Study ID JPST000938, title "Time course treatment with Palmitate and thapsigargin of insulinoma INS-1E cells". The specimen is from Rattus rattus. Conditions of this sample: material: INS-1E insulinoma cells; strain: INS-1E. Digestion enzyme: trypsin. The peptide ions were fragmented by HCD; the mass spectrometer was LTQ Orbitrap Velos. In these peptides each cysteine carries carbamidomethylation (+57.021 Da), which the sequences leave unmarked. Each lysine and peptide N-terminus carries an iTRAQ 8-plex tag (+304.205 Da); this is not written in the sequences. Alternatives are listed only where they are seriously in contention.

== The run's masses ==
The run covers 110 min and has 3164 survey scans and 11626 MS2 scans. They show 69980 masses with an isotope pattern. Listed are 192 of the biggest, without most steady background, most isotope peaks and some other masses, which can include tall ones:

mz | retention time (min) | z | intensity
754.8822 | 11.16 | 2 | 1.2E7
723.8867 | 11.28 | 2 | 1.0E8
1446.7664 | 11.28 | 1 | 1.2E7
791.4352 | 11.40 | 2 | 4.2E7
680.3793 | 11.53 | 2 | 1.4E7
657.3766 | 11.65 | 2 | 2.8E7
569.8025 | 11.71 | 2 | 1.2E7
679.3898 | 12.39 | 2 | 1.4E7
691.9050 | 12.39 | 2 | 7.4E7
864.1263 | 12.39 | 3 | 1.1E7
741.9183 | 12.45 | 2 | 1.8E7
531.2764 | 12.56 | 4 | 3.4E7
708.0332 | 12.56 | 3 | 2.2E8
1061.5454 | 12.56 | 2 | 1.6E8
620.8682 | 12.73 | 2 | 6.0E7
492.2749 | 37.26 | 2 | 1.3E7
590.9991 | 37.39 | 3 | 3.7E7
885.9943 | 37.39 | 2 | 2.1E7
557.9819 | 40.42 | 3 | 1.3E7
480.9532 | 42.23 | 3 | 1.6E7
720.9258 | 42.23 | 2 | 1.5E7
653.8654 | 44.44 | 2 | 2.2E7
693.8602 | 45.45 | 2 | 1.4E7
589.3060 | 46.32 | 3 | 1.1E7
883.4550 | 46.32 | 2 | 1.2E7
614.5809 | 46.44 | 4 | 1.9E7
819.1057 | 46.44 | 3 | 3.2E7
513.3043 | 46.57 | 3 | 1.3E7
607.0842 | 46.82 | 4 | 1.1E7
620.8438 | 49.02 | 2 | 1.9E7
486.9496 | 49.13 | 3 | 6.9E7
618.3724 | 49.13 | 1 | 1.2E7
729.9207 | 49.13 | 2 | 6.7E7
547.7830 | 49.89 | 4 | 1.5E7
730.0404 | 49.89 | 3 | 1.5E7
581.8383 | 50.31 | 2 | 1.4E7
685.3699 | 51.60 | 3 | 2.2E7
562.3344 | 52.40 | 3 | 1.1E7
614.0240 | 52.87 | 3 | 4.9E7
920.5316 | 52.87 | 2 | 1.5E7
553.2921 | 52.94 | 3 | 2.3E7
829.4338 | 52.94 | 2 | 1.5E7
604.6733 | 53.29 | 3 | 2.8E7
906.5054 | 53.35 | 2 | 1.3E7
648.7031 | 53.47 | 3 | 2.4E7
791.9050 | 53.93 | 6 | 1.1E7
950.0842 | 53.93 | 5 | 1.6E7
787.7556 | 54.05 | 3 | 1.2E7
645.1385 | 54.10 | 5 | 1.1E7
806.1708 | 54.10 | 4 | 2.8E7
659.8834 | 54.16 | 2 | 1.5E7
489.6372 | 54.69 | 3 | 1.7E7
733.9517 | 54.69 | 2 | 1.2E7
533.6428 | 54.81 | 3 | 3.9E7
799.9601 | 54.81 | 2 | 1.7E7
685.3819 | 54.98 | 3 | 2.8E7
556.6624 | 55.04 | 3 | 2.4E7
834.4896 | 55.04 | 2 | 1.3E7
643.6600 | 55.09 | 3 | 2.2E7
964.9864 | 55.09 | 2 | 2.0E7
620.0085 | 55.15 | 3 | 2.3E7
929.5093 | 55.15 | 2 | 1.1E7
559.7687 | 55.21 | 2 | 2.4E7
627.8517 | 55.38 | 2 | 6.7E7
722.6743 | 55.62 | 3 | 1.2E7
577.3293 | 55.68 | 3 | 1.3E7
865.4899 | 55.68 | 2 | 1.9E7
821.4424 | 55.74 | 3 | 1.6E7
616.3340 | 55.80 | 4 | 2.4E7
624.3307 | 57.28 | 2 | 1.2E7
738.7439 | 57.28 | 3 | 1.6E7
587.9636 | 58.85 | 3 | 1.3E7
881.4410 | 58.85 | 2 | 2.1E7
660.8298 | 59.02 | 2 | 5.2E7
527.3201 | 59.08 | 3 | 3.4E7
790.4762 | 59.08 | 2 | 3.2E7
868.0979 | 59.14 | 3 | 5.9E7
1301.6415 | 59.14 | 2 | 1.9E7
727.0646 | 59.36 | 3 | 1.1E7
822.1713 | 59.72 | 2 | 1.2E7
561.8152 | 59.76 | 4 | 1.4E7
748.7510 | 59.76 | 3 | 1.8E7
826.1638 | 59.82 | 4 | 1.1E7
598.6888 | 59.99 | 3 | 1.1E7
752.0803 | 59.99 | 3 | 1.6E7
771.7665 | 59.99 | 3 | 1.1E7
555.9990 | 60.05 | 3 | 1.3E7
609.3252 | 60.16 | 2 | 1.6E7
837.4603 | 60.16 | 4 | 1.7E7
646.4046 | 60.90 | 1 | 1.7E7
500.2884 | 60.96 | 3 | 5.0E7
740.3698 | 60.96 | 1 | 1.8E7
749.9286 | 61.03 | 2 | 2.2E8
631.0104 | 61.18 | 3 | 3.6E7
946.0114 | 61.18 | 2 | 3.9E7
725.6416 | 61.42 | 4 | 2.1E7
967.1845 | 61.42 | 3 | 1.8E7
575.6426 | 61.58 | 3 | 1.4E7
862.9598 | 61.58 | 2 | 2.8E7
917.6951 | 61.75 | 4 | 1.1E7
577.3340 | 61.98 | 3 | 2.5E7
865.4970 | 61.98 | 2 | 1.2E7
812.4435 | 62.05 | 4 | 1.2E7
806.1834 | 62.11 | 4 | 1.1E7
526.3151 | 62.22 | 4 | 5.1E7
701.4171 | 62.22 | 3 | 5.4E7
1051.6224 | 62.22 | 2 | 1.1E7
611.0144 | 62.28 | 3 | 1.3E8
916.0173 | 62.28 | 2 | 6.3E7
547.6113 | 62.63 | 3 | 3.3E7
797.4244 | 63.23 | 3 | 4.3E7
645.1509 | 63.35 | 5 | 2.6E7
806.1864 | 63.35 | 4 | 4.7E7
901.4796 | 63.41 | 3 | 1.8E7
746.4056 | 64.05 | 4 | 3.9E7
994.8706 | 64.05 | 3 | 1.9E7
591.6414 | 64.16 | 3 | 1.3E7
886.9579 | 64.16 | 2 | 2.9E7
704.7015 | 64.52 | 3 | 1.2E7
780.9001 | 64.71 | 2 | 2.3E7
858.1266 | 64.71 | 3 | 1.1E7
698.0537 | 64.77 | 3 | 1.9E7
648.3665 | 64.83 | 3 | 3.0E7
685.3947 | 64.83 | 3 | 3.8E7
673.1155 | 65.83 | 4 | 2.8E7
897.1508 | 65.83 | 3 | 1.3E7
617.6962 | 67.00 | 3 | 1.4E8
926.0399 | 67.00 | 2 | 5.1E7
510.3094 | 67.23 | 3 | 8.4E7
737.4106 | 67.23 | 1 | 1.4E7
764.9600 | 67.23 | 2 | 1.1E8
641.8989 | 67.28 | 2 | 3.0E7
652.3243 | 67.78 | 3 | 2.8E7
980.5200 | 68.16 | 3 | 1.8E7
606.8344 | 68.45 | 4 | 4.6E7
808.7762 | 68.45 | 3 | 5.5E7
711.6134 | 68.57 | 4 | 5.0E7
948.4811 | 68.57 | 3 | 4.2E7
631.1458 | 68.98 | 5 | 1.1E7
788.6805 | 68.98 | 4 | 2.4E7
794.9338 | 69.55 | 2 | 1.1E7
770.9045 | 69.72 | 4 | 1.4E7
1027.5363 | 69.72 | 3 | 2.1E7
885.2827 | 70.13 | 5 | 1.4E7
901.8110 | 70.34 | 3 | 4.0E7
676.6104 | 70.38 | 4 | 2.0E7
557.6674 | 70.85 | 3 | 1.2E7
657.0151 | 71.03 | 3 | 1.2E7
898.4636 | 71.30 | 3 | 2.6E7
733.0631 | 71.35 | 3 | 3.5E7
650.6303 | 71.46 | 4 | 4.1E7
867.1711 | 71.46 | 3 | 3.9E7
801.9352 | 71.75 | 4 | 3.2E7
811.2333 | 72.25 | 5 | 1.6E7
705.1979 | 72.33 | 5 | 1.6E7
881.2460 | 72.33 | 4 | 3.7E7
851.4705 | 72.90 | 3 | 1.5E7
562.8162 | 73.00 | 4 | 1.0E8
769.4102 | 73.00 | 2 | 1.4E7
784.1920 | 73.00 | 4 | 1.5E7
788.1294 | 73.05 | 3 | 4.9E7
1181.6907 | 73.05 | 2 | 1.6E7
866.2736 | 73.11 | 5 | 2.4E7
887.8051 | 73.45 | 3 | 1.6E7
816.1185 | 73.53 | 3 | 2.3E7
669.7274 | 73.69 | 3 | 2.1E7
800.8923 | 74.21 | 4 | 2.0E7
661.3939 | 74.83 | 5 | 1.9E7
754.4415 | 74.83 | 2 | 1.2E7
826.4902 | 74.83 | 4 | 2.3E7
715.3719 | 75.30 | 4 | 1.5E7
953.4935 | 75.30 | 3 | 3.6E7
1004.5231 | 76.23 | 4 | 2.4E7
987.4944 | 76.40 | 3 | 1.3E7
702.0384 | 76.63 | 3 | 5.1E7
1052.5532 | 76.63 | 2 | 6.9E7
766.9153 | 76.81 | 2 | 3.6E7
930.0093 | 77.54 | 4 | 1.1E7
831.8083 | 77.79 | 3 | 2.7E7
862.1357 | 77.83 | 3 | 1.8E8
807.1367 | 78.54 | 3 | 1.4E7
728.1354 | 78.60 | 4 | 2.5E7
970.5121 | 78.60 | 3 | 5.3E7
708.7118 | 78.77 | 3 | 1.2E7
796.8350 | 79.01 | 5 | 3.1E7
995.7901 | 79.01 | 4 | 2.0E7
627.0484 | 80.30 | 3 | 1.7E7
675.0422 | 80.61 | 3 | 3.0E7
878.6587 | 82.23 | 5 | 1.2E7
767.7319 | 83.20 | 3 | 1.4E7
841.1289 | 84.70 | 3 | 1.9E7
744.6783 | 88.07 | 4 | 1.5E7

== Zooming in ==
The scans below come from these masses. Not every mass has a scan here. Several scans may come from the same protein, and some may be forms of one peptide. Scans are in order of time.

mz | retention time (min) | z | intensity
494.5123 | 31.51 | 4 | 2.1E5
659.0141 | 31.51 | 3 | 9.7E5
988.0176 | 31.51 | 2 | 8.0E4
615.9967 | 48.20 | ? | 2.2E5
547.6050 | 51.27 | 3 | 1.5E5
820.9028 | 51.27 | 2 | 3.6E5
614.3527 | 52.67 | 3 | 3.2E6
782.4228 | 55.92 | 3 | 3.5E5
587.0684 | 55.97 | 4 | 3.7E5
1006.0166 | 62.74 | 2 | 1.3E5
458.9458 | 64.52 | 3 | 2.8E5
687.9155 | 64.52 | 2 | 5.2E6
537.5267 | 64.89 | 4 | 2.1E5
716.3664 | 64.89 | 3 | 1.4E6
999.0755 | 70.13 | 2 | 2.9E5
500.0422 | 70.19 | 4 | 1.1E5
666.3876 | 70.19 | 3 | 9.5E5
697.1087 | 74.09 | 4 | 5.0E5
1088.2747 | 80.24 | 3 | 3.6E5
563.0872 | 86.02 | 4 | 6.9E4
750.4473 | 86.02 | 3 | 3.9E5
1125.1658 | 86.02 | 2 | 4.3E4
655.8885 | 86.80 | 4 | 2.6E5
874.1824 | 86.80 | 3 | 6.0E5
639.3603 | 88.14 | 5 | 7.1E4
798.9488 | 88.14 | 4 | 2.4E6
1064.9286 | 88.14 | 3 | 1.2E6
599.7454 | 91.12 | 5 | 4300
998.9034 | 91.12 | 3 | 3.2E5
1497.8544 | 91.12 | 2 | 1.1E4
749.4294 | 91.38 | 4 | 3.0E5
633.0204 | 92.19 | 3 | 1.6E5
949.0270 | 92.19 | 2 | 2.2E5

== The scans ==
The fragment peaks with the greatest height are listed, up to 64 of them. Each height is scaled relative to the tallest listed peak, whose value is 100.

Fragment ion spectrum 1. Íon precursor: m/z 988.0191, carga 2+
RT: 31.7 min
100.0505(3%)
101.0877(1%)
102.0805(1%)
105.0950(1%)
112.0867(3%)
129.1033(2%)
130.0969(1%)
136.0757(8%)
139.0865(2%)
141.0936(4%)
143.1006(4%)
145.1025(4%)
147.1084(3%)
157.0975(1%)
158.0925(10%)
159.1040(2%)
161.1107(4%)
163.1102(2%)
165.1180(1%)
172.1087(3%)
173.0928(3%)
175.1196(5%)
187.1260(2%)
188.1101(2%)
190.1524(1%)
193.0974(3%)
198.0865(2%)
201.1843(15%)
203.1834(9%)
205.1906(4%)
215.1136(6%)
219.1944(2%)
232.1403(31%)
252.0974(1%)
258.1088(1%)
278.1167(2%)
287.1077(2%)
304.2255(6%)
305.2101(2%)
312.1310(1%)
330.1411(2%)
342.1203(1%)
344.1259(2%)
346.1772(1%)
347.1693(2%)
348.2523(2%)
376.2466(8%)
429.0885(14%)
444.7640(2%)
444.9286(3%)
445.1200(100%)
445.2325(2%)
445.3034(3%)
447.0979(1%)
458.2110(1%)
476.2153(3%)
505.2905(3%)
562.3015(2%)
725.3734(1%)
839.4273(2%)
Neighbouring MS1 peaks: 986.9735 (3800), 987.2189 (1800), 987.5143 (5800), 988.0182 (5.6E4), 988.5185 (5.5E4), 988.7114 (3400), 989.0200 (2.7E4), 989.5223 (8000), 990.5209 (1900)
Fragment ions:
- y1, 175.12
- y2, 232.14
- y3, 347.17
- y4, 476.22
- b1, 376.25
- b2, 505.29
- b3, 562.30
- b4, 725.37
- b5, 839.43
- y1-NH3, 158.09
- y2-NH3, 215.11
- y3-NH3, 330.14
- y4-H2O, 458.21
- a1, 348.25
- immonium R-NH3, 112.09
- immonium Y, 136.08
- intact tag, 305.21
Suggested sequence: AEGYNLKDEDGR, almost certain
From: Serine/threonine-protein phosphatase 2A 55 kDa regulatory subunit B delta isoform (Ppp2r2d, P56932, Rattus norvegicus)

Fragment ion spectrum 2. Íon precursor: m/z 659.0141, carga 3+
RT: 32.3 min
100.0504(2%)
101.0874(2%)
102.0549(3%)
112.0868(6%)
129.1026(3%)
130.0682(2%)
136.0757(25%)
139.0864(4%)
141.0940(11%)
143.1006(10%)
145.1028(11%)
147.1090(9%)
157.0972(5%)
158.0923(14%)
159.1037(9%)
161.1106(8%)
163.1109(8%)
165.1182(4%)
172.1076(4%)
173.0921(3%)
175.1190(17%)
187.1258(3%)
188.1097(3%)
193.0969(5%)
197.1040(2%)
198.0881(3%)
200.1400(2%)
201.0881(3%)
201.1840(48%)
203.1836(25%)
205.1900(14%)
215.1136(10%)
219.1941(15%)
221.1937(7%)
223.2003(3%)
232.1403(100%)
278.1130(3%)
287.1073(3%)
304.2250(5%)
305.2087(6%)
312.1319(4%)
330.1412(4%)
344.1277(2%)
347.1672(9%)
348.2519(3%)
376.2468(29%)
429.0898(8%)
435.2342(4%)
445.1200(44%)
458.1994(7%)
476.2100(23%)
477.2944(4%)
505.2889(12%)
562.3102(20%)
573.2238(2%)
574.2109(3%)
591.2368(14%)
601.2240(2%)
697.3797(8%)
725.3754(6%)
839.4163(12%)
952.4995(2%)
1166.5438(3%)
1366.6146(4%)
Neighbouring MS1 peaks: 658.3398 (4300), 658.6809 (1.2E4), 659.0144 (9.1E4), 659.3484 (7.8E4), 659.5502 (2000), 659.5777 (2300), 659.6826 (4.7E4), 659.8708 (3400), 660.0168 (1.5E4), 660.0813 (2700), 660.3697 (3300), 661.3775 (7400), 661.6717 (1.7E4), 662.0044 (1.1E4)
The same neutral mass as scan 1, at another charge. Recurring here: that scan's b2, b3, b4, b5, y1, y2, y3 and y4.
Fragment ions:
- y1, 175.12
- y2, 232.14
- y3, 347.17
- y4, 476.21
- y5, 591.24
- b1, 376.25
- b2, 505.29
- b3, 562.31
- b4, 725.38
- b5, 839.42
- b6, 952.50
- y1-NH3, 158.09
- y2-NH3, 215.11
- y3-NH3, 330.14
- y4-H2O, 458.20
- y5-H2O, 573.22
- y5-NH3, 574.21
- a1, 348.25
- a2, 477.29
- a4, 697.38
- int. YN, 278.11
- immonium E, 102.05
- immonium R-NH3, 112.09
- immonium Y, 136.08
- intact tag, 305.21
Suggested sequence: AEGYNLKDEDGR, almost certain
From: Serine/threonine-protein phosphatase 2A 55 kDa regulatory subunit B delta isoform (Ppp2r2d, P56932, Rattus norvegicus)

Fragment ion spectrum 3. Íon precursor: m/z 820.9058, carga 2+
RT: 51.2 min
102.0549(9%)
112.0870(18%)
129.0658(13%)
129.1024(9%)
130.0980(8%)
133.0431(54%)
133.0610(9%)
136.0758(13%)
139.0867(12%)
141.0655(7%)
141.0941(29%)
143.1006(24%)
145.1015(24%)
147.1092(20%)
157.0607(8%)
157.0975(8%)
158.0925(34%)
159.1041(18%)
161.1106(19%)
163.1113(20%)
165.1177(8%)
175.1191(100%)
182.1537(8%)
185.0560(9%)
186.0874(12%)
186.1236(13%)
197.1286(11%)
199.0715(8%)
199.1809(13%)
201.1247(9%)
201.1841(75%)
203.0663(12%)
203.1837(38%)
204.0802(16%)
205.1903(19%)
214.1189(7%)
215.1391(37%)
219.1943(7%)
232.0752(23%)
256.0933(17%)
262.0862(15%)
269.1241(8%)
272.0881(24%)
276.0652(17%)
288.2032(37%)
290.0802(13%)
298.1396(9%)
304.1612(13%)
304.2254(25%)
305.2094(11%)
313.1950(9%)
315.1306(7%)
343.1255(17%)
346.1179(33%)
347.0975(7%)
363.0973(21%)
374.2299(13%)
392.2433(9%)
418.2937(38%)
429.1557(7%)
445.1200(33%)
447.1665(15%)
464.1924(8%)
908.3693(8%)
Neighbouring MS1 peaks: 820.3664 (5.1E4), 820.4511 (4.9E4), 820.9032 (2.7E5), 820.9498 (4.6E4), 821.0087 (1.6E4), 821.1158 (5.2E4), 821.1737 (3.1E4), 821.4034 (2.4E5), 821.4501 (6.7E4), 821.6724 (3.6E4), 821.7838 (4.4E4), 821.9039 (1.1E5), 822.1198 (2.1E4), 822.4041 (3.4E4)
Fragment ions:
- y1, 175.12
- y2, 304.16
- y3, 464.19
- y7, 908.37
- b1, 418.29
- y1-NH3, 158.09
- y3-NH3, 447.17
- immonium E, 102.05
- immonium R-NH3, 112.09
- immonium C(cam), 133.04
- intact tag, 305.21
Suggested sequence: LLSDCANVCER, almost certain
From: Beta-crystallin A2 (Cryba2, F7ET28, Rattus norvegicus)

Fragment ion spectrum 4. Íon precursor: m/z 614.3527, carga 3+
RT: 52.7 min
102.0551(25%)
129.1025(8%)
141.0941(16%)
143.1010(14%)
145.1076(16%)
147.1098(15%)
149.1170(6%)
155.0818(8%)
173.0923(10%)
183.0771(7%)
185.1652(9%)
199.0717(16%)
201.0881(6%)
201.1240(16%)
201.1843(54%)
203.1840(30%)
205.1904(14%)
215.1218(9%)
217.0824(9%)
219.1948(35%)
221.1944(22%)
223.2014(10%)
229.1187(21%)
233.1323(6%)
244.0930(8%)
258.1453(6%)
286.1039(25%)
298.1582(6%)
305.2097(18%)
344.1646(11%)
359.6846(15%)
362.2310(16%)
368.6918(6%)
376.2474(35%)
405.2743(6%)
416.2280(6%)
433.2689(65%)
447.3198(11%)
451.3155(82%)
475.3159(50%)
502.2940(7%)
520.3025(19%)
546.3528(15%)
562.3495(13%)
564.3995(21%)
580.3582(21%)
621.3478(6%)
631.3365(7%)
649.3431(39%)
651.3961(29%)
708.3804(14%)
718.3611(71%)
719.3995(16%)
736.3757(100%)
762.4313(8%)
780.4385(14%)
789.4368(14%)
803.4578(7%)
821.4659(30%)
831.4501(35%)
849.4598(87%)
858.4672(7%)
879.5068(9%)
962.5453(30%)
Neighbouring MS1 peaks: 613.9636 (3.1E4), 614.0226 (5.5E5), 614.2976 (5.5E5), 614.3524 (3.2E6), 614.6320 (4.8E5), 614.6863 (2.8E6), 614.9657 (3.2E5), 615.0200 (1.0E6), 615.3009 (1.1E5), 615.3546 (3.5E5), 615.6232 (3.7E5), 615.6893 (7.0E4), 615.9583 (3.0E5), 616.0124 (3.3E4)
Fragment ions:
- y1, 451.32
- y2, 580.36
- y3, 651.40
- y4, 780.44
- y5, 879.51
- b1, 433.27
- b2, 520.30
- b3, 649.34
- b4, 736.38
- b5, 849.46
- b6, 962.55
- y2-H2O, 562.35
- y4-H2O, 762.43
- b2-H2O, 502.29
- b3-H2O, 631.34
- b4-H2O, 718.36
- b5-H2O, 831.45
- a1, 405.27
- a3, 621.35
- a4, 708.38
- a5, 821.47
- int. EA-CO, 173.09
- int. EA-H2O, 183.08
- int. SE-H2O, 199.07
- int. EA, 201.09
- int. SL, 201.12
- int. SE, 217.08
- int. VE, 229.12
- immonium E, 102.06
- intact tag, 305.21
Suggested sequence: QSESLIVEAEK, almost certain
From: Glucosaminyl-phosphatidylinositol-acyltransferase PIGW (Pigw, Q7TSN4, Rattus norvegicus)

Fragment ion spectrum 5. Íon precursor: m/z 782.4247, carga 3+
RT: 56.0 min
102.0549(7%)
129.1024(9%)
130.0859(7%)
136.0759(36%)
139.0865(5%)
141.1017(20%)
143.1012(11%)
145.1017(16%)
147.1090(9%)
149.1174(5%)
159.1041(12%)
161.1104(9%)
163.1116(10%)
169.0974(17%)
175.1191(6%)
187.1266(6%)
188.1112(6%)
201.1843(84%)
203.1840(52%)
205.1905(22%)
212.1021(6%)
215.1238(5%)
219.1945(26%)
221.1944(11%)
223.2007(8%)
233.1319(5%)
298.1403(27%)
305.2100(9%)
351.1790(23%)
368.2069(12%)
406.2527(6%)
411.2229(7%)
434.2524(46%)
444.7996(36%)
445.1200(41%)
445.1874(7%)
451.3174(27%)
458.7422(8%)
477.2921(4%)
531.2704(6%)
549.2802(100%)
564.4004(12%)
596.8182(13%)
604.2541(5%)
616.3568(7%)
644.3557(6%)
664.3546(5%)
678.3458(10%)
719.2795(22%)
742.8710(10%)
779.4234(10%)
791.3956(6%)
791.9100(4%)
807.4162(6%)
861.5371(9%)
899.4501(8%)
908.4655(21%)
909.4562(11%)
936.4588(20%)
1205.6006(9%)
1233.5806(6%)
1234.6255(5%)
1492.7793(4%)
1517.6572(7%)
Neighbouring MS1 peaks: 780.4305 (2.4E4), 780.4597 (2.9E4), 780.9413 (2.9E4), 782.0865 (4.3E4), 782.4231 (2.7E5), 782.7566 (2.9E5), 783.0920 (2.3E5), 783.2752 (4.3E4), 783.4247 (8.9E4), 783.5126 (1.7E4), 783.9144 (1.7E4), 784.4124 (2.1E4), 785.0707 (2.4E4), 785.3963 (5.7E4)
Fragment ions:
- y1, 451.32
- y2, 564.40
- y5, 861.54
- b1, 434.25
- b2, 549.28
- b5^2, 458.74
- b7^2, 596.82
- b8^2, 678.35
- b9^2, 742.87
- b10^2, 791.40
- b2-H2O, 531.27
- b5-NH3, 899.45
- int. EPA, 298.14
- int. PNR, 368.21
- int. PAEL, 411.22
- int. PNRLY, 644.36
- int. PNRLYY, 807.42
- immonium E, 102.05
- immonium Y, 136.08
- intact tag, 305.21
- b10^2 13C, 791.91
Suggested sequence: EDPNRLYYEPAELK, almost certain
From: Phosphorylase b kinase regulatory subunit alpha, skeletal muscle isoform (Phka1, Q64649, Rattus norvegicus)

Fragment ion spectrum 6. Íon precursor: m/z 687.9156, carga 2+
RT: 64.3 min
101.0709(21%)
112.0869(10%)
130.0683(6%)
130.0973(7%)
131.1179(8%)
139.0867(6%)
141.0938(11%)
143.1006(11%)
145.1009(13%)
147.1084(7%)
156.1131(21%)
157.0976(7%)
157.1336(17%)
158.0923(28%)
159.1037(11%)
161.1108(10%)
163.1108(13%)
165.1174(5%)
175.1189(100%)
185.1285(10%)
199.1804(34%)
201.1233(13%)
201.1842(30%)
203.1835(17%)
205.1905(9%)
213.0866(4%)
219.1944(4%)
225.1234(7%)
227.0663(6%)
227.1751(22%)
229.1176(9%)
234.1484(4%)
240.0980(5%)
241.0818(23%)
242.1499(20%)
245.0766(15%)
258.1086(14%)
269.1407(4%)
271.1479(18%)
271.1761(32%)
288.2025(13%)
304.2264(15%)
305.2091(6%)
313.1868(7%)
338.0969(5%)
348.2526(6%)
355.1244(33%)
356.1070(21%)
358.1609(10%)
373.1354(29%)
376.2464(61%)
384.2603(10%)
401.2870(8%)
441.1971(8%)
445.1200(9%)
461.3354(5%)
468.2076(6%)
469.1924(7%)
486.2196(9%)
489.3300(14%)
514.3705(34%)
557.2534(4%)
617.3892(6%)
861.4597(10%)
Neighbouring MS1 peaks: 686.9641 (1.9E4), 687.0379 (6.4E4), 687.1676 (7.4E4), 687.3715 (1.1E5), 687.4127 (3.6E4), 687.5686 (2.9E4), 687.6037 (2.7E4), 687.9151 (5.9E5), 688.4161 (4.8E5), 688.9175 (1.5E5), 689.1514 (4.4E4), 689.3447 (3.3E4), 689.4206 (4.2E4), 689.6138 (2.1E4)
Fragment ions:
- y1, 175.12
- y2, 288.20
- y3, 401.29
- y4, 514.37
- b1, 376.25
- b2, 489.33
- b3, 617.39
- b5, 861.46
- y1-NH3, 158.09
- y2-NH3, 271.18
- y3-NH3, 384.26
- a1, 348.25
- a2, 461.34
- int. QED-H2O, 355.12
- int. EDI, 358.16
- int. QED, 373.14
- int. LQED, 486.22
- immonium Q, 101.07
- immonium R-NH3, 112.09
- intact tag, 305.21
Suggested sequence: ALQEDILLR, almost certain
From: Dystonin (Dst, A0A8I5ZQD4, Rattus norvegicus)

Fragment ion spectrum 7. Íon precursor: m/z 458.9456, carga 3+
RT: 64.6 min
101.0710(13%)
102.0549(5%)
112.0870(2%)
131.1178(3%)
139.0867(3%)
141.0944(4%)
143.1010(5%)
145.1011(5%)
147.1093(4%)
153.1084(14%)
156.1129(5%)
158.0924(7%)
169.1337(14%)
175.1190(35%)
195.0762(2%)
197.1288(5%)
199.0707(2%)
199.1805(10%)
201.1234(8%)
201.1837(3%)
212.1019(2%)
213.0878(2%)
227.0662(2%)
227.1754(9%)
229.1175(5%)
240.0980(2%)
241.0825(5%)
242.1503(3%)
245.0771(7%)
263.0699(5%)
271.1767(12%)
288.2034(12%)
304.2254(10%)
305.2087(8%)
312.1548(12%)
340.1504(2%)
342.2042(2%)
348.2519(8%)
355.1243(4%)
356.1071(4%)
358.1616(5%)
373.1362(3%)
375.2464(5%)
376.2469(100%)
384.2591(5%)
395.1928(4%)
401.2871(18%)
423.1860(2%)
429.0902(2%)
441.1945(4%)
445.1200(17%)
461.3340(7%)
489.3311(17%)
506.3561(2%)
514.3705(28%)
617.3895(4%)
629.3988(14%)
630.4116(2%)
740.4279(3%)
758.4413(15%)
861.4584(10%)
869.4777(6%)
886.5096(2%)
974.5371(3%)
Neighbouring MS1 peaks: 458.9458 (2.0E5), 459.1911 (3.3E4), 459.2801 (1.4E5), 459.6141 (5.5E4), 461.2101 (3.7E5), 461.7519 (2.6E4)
The same neutral mass as scan 6, at another charge and at about the same time. Recurring here: that scan's b1, b2, b3, b5, y1, y2, y3 and y4.
Fragment ions:
- y1, 175.12
- y2, 288.20
- y3, 401.29
- y4, 514.37
- y5, 629.40
- y6, 758.44
- y7, 886.51
- b1, 376.25
- b2, 489.33
- b3, 617.39
- b5, 861.46
- b6, 974.54
- y1-NH3, 158.09
- y2-NH3, 271.18
- y3-NH3, 384.26
- y6-H2O, 740.43
- y7-NH3, 869.48
- a1, 348.25
- a2, 461.33
- int. IL-CO, 199.18
- int. DI-CO, 201.12
- int. ED-H2O, 227.07
- int. IL, 227.18
- int. DI, 229.12
- int. LQ, 242.15
- int. ED, 245.08
- int. EDI-H2O, 340.15
- int. DIL, 342.20
- int. QED-H2O, 355.12
- int. EDI, 358.16
- int. QED, 373.14
- immonium Q, 101.07
- immonium E, 102.05
- immonium R-NH3, 112.09
- intact tag, 305.21
- y5 13C, 630.41
Suggested sequence: ALQEDILLR, almost certain
From: Dystonin (Dst, A0A8I5ZQD4, Rattus norvegicus)

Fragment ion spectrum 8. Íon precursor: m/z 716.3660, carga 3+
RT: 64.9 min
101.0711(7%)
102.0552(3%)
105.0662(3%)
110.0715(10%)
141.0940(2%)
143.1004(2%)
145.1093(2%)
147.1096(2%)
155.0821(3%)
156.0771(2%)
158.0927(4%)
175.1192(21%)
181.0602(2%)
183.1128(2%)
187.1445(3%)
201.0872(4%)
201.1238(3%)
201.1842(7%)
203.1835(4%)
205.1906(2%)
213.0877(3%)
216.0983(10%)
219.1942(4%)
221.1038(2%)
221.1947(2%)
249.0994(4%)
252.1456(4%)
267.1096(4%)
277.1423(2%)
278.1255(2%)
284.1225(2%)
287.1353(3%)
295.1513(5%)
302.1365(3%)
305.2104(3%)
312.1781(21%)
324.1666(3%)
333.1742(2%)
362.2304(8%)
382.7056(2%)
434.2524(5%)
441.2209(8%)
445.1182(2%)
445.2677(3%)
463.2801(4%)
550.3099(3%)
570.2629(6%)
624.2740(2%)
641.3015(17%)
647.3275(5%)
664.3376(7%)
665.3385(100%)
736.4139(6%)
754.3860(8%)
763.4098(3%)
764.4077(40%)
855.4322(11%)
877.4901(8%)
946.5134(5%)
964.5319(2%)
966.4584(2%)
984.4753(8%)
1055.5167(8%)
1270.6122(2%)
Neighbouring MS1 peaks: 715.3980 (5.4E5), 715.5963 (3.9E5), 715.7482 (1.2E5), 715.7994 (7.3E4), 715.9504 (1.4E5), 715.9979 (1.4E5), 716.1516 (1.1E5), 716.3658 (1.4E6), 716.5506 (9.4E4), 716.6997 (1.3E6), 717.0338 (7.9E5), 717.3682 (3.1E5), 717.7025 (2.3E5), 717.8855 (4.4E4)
Fragment ions:
- y1, 175.12
- y2, 312.18
- y3, 441.22
- y4, 570.26
- y5, 641.30
- y6, 754.39
- y7, 855.43
- y8, 984.48
- y9, 1055.52
- y11, 1270.61
- b1, 362.23
- b2, 463.28
- b3, 550.31
- b4, 665.34
- b5, 764.41
- b6, 877.49
- b7, 964.53
- y1-NH3, 158.09
- y2-NH3, 295.15
- y5-NH3, 624.27
- y8-H2O, 966.46
- b2-H2O, 445.27
- b4-H2O, 647.33
- b7-H2O, 946.51
- a5, 736.41
- int. LS-H2O, 183.11
- int. AE, 201.09
- int. LS, 201.12
- int. SQ, 216.10
- int. EH-H2O, 249.10
- int. EH, 267.11
- int. SDV-H2O, 284.12
- int. SQA, 287.14
- int. SDV, 302.14
- immonium Q, 101.07
- immonium E, 102.06
- immonium H, 110.07
- intact tag, 305.21
Suggested sequence: GTSDVLSQAETLAEEHR, almost certain
From: Dystonin (Dst, A0A8I5ZQD4, Rattus norvegicus)

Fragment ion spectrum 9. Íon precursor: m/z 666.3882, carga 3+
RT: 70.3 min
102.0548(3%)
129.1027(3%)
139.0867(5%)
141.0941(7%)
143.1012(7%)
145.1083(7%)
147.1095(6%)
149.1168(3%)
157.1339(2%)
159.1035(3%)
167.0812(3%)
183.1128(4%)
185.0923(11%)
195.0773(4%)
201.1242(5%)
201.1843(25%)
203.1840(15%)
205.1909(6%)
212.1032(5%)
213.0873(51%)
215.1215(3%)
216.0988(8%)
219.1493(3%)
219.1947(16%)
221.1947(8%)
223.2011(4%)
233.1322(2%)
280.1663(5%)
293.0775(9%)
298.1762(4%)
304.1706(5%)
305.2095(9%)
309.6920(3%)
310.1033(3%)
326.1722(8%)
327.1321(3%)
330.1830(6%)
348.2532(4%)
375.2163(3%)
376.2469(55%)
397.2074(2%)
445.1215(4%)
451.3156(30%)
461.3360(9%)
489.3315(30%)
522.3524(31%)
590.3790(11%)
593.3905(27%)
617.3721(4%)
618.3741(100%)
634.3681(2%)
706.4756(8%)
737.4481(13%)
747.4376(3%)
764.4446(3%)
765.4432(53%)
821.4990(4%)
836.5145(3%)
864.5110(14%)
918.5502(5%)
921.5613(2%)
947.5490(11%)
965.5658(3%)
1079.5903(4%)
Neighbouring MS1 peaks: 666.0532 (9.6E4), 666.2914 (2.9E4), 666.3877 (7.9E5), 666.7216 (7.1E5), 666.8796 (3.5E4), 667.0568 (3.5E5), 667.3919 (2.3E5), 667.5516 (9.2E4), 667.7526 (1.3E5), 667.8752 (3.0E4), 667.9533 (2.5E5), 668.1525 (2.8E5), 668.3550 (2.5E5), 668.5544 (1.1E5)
Fragment ions:
- y1, 451.32
- y2, 522.35
- y3, 593.39
- y4, 706.48
- y5, 821.50
- y6, 918.55
- b1, 376.25
- b2, 489.33
- b3, 618.37
- b4, 765.44
- b5, 864.51
- b6, 965.57
- b7, 1079.59
- b4-H2O, 747.44
- b6-H2O, 947.55
- a1, 348.25
- a2, 461.34
- a3, 590.38
- a4, 737.45
- a5, 836.51
- int. VT-H2O, 183.11
- int. PD-CO, 185.09
- int. VT, 201.12
- int. NP, 212.10
- int. PD, 213.09
- int. TN, 216.10
- int. PDI, 326.17
- int. NPD, 327.13
- int. PDIA, 397.21
- immonium E, 102.05
- intact tag, 305.21
Suggested sequence: ALEFVTNPDIAAK, almost certain
From: UTP20 small subunit processome component (Utp20, F1LXT3, Rattus norvegicus)

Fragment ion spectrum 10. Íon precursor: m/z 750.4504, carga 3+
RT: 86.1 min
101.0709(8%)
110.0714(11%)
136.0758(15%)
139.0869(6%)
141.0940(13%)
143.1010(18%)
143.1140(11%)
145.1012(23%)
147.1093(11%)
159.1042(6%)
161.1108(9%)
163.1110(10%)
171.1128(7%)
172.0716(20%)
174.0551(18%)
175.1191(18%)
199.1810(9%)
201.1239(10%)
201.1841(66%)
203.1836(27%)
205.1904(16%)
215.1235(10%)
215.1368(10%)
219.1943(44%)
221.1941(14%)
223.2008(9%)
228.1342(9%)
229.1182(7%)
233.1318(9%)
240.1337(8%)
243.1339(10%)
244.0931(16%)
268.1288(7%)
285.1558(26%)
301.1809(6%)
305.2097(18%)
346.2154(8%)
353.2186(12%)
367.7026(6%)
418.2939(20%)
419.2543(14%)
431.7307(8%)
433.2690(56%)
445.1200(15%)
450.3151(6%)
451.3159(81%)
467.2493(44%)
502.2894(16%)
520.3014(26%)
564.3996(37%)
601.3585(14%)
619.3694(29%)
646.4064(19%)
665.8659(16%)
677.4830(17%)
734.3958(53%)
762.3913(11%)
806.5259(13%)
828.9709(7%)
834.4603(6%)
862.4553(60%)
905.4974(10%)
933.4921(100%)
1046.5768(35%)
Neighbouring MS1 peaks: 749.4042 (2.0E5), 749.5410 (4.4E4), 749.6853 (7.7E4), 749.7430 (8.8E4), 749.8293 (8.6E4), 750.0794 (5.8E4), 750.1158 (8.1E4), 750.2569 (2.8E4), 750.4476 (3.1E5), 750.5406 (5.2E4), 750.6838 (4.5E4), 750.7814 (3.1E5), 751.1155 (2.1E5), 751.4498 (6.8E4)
Fragment ions:
- y1, 451.32
- y2, 564.40
- y3, 677.48
- y4, 806.53
- b1, 433.27
- b2, 520.30
- b3, 619.37
- b4, 734.40
- b5, 862.46
- b6, 933.49
- b7, 1046.58
- b2-H2O, 502.29
- b3-H2O, 601.36
- a5, 834.46
- a6, 905.50
- int. GL-CO, 143.11
- int. GL, 171.11
- int. NG, 172.07
- int. LE-CO, 215.14
- int. LN, 228.13
- int. LE, 243.13
- int. DQ, 244.09
- int. LNG, 285.16
- immonium Q, 101.07
- intact tag, 305.21
Suggested sequence: QSVDQALLNGLELLK, almost certain
From: Dystonin (Dst, A0A8I5ZQD4, Rattus norvegicus)

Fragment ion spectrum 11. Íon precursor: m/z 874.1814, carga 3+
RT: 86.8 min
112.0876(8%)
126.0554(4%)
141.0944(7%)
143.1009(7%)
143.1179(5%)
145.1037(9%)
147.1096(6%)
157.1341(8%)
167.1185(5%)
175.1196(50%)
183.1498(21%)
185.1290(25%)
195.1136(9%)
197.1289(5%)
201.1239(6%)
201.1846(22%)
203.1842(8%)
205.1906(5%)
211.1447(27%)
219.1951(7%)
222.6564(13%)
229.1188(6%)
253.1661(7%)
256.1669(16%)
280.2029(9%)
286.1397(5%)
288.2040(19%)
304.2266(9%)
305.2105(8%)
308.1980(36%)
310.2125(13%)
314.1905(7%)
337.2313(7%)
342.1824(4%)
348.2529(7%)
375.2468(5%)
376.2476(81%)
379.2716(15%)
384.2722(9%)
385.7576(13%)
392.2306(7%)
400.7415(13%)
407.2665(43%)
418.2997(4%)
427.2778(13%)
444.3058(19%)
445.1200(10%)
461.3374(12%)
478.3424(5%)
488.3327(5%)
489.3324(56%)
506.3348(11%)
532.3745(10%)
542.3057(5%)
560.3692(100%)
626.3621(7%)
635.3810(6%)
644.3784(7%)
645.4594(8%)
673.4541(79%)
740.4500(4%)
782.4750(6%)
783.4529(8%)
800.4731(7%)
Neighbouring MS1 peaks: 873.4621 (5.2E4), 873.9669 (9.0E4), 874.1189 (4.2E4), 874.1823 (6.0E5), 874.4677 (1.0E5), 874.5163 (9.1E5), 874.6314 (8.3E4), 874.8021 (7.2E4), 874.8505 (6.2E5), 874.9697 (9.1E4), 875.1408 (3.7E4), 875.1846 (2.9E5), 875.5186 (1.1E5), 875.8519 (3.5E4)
Fragment ions:
- y1, 175.12
- y3, 444.31
- y3^2, 222.66
- y6, 800.47
- y6^2, 400.74
- b1, 376.25
- b2, 489.33
- b3, 560.37
- b4, 673.45
- y2-NH3, 314.19
- y3-NH3, 427.28
- y4-NH3, 542.31
- y6-H2O, 782.48
- y6-NH3, 783.45
- y6-NH3^2, 392.23
- a1, 348.25
- a2, 461.34
- a3, 532.37
- a4, 645.46
- int. LA-CO, 157.13
- int. PP-CO, 167.12
- int. LP-CO, 183.15
- int. LA, 185.13
- int. PP, 195.11
- int. VE-CO, 201.12
- int. LP, 211.14
- int. VE, 229.12
- int. VEG, 286.14
- int. LPP, 308.20
- int. PIV, 310.21
- int. PPIV, 407.27
- int. PPIVV, 506.33
- int. PPIVVE, 635.38
- immonium R-NH3, 112.09
- intact tag, 305.21
Suggested sequence: ALALPPIVVEGIEVDQLDLRR, highly likely
From: General transcription factor IIIC subunit 3 (Gtf3c3, D4A7Q9, Rattus norvegicus)

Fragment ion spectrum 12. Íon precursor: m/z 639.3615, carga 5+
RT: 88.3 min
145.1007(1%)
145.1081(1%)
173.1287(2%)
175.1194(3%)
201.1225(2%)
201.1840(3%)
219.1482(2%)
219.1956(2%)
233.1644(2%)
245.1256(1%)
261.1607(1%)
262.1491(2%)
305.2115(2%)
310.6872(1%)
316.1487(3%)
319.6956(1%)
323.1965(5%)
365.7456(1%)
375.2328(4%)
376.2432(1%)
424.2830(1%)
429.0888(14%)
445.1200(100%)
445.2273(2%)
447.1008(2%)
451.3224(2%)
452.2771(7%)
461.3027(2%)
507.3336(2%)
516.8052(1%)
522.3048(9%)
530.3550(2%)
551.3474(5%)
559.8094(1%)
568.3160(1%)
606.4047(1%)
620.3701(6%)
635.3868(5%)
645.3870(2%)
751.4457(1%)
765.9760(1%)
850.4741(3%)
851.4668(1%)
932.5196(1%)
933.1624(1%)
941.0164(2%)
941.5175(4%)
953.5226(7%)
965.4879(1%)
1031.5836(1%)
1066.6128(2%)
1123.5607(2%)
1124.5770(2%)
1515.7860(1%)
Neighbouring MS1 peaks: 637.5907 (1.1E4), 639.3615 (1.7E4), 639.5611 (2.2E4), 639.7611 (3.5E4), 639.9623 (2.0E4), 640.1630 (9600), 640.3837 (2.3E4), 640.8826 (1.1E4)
Fragment ions:
- y1, 175.12
- y2, 262.15
- y3, 375.23
- y4, 522.30
- y5, 635.39
- y7, 850.47
- y8, 965.49
- y10, 1123.56
- y14^2, 941.02
- b1, 452.28
- b2, 551.35
- b4, 751.45
- b6, 953.52
- b7, 1066.61
- y2-NH3, 245.13
- y14-NH3^2, 932.52
- b3-H2O, 620.37
- a1, 424.28
- int. ISD, 316.15
- int. PKD, 645.39
- intact tag, 305.21
- y7 13C, 851.47
- y14^2 13C, 941.52
- y10 13C, 1124.58
Suggested sequence: FVSISDLFVPKDLGTDSQIFISR, almost certain
From: Rab GDP dissociation inhibitor beta (Gdi2, P50399, Rattus norvegicus)

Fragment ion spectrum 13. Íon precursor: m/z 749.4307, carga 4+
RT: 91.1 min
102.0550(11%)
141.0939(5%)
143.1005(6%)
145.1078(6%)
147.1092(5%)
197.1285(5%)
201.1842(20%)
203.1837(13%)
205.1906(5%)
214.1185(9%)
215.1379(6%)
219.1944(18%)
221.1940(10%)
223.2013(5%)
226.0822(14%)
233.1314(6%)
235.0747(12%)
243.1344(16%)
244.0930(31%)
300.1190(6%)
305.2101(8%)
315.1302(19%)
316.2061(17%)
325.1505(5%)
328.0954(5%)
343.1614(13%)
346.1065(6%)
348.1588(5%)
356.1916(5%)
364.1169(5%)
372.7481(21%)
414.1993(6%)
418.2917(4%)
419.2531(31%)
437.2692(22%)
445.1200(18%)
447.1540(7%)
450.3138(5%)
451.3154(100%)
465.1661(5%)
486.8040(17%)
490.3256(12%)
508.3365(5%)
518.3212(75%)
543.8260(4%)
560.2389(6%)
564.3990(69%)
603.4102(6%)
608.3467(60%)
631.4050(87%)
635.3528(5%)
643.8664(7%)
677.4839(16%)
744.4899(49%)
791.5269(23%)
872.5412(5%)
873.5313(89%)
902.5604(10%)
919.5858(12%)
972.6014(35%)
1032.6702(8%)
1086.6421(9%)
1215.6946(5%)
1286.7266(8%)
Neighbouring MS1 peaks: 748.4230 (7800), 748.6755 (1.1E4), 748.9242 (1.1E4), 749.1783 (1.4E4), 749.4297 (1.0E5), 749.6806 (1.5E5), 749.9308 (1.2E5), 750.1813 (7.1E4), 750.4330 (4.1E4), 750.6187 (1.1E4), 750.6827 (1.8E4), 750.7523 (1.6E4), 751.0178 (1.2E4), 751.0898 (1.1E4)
Fragment ions:
- y1, 451.32
- y2, 564.40
- y3, 677.48
- y4, 791.53
- y5, 919.59
- y6, 1032.67
- b1, 419.25
- b2, 518.32
- b3, 631.41
- b4, 744.49
- b5, 873.53
- b6, 972.60
- b7, 1086.64
- b8, 1215.69
- b9, 1286.73
- y5-NH3, 902.56
- a2, 490.33
- a3, 603.41
- int. LT-H2O, 197.13
- int. VN, 214.12
- int. LT, 215.14
- int. NE-H2O, 226.08
- int. SM(+15.99), 235.07
- int. LE, 243.13
- int. NE, 244.09
- int. NEA, 315.13
- int. EVN-H2O, 325.15
- int. EVN, 343.16
- int. ESM(+15.99)-H2O, 346.11
- int. SM(+15.99)I, 348.16
- int. IQN, 356.19
- int. ESM(+15.99), 364.12
- int. VNEA, 414.20
- int. TESM(+15.99), 465.17
- immonium E, 102.06
- intact tag, 305.21
Suggested sequence: NVILEVNEAVLTESM(+15.99)IQNLIK, almost certain
From: Protein diaphanous homolog 1 (Diaph1, F1M775, Rattus norvegicus)

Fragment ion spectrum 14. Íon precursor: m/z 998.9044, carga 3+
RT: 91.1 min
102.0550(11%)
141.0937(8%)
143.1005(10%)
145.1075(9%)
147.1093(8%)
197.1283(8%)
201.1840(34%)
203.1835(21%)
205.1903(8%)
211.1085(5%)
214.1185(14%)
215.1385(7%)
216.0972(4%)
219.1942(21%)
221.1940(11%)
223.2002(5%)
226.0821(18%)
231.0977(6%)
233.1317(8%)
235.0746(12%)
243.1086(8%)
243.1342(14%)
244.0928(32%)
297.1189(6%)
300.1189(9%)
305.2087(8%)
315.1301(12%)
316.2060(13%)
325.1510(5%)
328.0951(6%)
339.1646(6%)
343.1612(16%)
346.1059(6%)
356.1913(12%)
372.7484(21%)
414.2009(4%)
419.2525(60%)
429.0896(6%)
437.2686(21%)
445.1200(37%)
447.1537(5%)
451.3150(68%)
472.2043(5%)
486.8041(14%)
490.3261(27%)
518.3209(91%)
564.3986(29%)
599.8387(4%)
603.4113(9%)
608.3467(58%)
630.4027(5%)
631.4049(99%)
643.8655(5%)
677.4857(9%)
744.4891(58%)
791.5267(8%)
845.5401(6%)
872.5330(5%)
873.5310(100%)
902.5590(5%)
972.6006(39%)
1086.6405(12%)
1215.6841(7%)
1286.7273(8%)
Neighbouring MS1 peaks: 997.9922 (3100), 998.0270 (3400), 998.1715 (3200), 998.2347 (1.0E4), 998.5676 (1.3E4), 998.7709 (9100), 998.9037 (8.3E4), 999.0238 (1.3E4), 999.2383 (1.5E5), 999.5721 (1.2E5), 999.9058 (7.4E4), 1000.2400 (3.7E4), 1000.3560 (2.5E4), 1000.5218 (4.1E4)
Same neutral mass as scan 13, at another charge and at about the same time. Recurring here: that scan's b6, b7, b8, b9, y1, y2, y3 and y4.
Fragment ions:
- y1, 451.32
- y2, 564.40
- y3, 677.49
- y4, 791.53
- b1, 419.25
- b2, 518.32
- b3, 631.40
- b4, 744.49
- b5, 873.53
- b6, 972.60
- b7, 1086.64
- b8, 1215.68
- b9, 1286.73
- y5-NH3, 902.56
- a2, 490.33
- a3, 603.41
- a5, 845.54
- int. LT-H2O, 197.13
- int. VN, 214.12
- int. LT, 215.14
- int. NE-CO, 216.10
- int. NE-H2O, 226.08
- int. TE, 231.10
- int. SM(+15.99), 235.07
- int. QN, 243.11
- int. LE, 243.13
- int. NE, 244.09
- int. NEA-H2O, 297.12
- int. NEA, 315.13
- int. EVN-H2O, 325.15
- int. EVN, 343.16
- int. IQN, 356.19
- int. VNEA, 414.20
- int. EVNE, 472.20
- immonium E, 102.06
- intact tag, 305.21
Suggested sequence: NVILEVNEAVLTESM(+15.99)IQNLIK, almost certain
From: Protein diaphanous homolog 1 (Diaph1, F1M775, Rattus norvegicus)

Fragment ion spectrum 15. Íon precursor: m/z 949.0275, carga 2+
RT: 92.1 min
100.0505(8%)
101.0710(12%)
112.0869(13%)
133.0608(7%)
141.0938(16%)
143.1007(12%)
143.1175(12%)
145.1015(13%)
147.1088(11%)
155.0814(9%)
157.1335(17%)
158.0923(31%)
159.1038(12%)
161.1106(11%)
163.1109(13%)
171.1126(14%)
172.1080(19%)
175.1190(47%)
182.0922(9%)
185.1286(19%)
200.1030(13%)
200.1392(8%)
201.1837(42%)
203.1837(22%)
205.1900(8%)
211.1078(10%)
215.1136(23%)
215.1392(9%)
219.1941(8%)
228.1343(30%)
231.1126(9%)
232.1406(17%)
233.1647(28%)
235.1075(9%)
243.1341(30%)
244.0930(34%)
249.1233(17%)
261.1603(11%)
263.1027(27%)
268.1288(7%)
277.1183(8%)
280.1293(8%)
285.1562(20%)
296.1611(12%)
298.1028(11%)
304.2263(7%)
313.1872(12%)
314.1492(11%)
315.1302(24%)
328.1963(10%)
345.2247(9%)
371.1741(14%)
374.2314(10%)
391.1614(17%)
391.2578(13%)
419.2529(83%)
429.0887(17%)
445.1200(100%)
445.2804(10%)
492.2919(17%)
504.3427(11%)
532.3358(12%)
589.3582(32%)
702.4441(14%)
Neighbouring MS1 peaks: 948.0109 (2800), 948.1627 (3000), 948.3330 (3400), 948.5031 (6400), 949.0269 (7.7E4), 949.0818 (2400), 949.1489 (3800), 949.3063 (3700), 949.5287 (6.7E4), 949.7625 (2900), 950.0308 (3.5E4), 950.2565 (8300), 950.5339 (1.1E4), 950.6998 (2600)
Fragment ions:
- y1, 175.12
- y2, 232.14
- y3, 345.22
- y4, 492.29
- b1, 419.25
- b2, 532.34
- b3, 589.36
- b4, 702.44
- y1-NH3, 158.09
- y2-NH3, 215.11
- y3-NH3, 328.20
- a1, 391.26
- a2, 504.34
- int. QAL, 313.19
- int. DQA, 315.13
- int. FDQ, 391.16
- immonium Q, 101.07
- immonium R-NH3, 112.09
Suggested sequence: NLGLFDQALEFLGR, almost certain
From: Angiopoietin-like 8 (Angptl8, A0A8I6A1K9, Rattus norvegicus)

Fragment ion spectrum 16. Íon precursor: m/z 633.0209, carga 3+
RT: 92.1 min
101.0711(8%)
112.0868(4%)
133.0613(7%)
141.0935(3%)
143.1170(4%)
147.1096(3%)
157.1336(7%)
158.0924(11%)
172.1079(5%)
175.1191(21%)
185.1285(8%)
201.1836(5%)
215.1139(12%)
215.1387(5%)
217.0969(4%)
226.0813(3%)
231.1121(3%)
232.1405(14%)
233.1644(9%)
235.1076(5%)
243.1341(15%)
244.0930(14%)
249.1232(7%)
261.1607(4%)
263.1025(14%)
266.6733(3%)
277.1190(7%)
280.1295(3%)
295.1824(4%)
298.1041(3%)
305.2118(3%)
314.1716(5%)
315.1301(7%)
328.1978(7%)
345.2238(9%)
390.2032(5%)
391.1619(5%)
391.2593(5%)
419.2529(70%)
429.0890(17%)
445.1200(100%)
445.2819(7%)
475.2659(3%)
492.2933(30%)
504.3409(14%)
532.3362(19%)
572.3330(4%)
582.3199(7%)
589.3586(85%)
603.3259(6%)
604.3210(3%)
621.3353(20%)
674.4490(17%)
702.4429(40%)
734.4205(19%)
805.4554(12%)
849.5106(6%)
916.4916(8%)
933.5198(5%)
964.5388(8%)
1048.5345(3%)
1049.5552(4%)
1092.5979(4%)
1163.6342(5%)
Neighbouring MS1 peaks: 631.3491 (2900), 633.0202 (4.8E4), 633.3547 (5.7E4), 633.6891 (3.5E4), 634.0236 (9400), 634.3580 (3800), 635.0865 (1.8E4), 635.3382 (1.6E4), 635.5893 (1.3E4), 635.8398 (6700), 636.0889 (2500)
The same neutral mass as scan 15, at another charge and at about the same time. The peaks in common include that scan's b1, b2, b3, b4, y1, y2, y3 and y4.
Fragment ions:
- y1, 175.12
- y2, 232.14
- y3, 345.22
- y4, 492.29
- y5, 621.34
- y6, 734.42
- y7, 805.46
- y8, 933.52
- y9, 1048.53
- b1, 419.25
- b2, 532.34
- b3, 589.36
- b4, 702.44
- b5, 849.51
- b6, 964.54
- b7, 1092.60
- b8, 1163.63
- y1-NH3, 158.09
- y2-NH3, 215.11
- y3-NH3, 328.20
- y4-NH3, 475.27
- y5-H2O, 603.33
- y8-NH3, 916.49
- b3-NH3, 572.33
- a1, 391.26
- a2, 504.34
- a4, 674.45
- int. AL-CO, 157.13
- int. AL, 185.13
- int. LE-CO, 215.14
- int. LF-CO, 233.16
- int. FD-CO, 235.11
- int. LE, 243.13
- int. DQ, 244.09
- int. EF-CO, 249.12
- int. LF, 261.16
- int. FD, 263.10
- int. EF, 277.12
- int. ALE, 314.17
- int. DQA, 315.13
- int. LEF, 390.20
- int. FDQ, 391.16
- immonium Q, 101.07
- immonium R-NH3, 112.09
- intact tag, 305.21
- y5-H2O 13C, 604.32
- y9 13C, 1049.56
Suggested sequence: NLGLFDQALEFLGR, almost certain
From: Angiopoietin-like 8 (Angptl8, A0A8I6A1K9, Rattus norvegicus)

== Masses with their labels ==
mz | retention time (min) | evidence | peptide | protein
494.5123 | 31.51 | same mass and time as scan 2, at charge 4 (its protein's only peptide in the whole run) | AEGYNLKDEDGR | Ppp2r2d (rests on one peptide)
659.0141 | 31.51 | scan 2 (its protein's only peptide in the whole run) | AEGYNLKDEDGR | Ppp2r2d (rests on one peptide)
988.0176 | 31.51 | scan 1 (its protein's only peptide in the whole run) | AEGYNLKDEDGR | Ppp2r2d (rests on one peptide)
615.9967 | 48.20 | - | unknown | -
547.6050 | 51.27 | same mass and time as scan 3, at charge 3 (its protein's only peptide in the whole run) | LLSDCANVCER | Cryba2 (rests on one peptide)
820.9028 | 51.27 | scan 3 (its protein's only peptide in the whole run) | LLSDCANVCER | Cryba2 (rests on one peptide)
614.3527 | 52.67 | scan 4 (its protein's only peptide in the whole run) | QSESLIVEAEK | Pigw (rests on one peptide)
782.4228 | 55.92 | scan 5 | EDPNRLYYEPAELK | Phka1
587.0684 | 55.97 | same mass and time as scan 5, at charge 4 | EDPNRLYYEPAELK | Phka1
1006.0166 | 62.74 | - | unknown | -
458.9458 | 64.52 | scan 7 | ALQEDILLR | Dst
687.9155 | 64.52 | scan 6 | ALQEDILLR | Dst
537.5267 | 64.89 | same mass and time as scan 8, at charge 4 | GTSDVLSQAETLAEEHR | Dst
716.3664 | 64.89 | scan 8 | GTSDVLSQAETLAEEHR | Dst
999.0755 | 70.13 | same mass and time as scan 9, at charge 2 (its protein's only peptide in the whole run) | ALEFVTNPDIAAK | Utp20 (rests on one peptide)
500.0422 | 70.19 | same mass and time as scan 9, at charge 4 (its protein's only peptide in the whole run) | ALEFVTNPDIAAK | Utp20 (rests on one peptide)
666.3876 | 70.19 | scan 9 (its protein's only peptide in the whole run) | ALEFVTNPDIAAK | Utp20 (rests on one peptide)
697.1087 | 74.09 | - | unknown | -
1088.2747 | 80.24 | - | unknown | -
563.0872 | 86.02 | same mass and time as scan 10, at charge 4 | QSVDQALLNGLELLK | Dst
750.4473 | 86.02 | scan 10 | QSVDQALLNGLELLK | Dst
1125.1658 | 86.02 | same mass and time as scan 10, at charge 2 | QSVDQALLNGLELLK | Dst
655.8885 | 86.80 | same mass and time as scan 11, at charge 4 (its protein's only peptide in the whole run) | ALALPPIVVEGIEVDQLDLRR | Gtf3c3 (rests on one peptide)
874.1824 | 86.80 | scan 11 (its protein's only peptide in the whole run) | ALALPPIVVEGIEVDQLDLRR | Gtf3c3 (rests on one peptide)
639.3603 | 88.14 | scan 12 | FVSISDLFVPKDLGTDSQIFISR | Gdi2
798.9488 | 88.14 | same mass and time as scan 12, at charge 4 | FVSISDLFVPKDLGTDSQIFISR | Gdi2
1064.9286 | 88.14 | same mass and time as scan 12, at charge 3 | FVSISDLFVPKDLGTDSQIFISR | Gdi2
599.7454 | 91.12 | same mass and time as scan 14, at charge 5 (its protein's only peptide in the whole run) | NVILEVNEAVLTESM(+15.99)IQNLIK | Diaph1 (rests on one peptide)
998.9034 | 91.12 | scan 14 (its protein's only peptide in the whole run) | NVILEVNEAVLTESM(+15.99)IQNLIK | Diaph1 (rests on one peptide)
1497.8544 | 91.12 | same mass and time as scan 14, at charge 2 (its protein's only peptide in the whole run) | NVILEVNEAVLTESM(+15.99)IQNLIK | Diaph1 (rests on one peptide)
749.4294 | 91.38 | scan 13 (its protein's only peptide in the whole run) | NVILEVNEAVLTESM(+15.99)IQNLIK | Diaph1 (rests on one peptide)
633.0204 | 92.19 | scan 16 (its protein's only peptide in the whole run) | NLGLFDQALEFLGR | Angptl8 (rests on one peptide)
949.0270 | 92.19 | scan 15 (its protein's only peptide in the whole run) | NLGLFDQALEFLGR | Angptl8 (rests on one peptide)

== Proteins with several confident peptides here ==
- Scans 6, 7, 8 and 10: 3 peptides of Dystonin (Dst, A0A8I5ZQD4, Rattus norvegicus). These scans cover residues 5230-5246, 5748-5756 and 5758-5772 of its 7701 residues.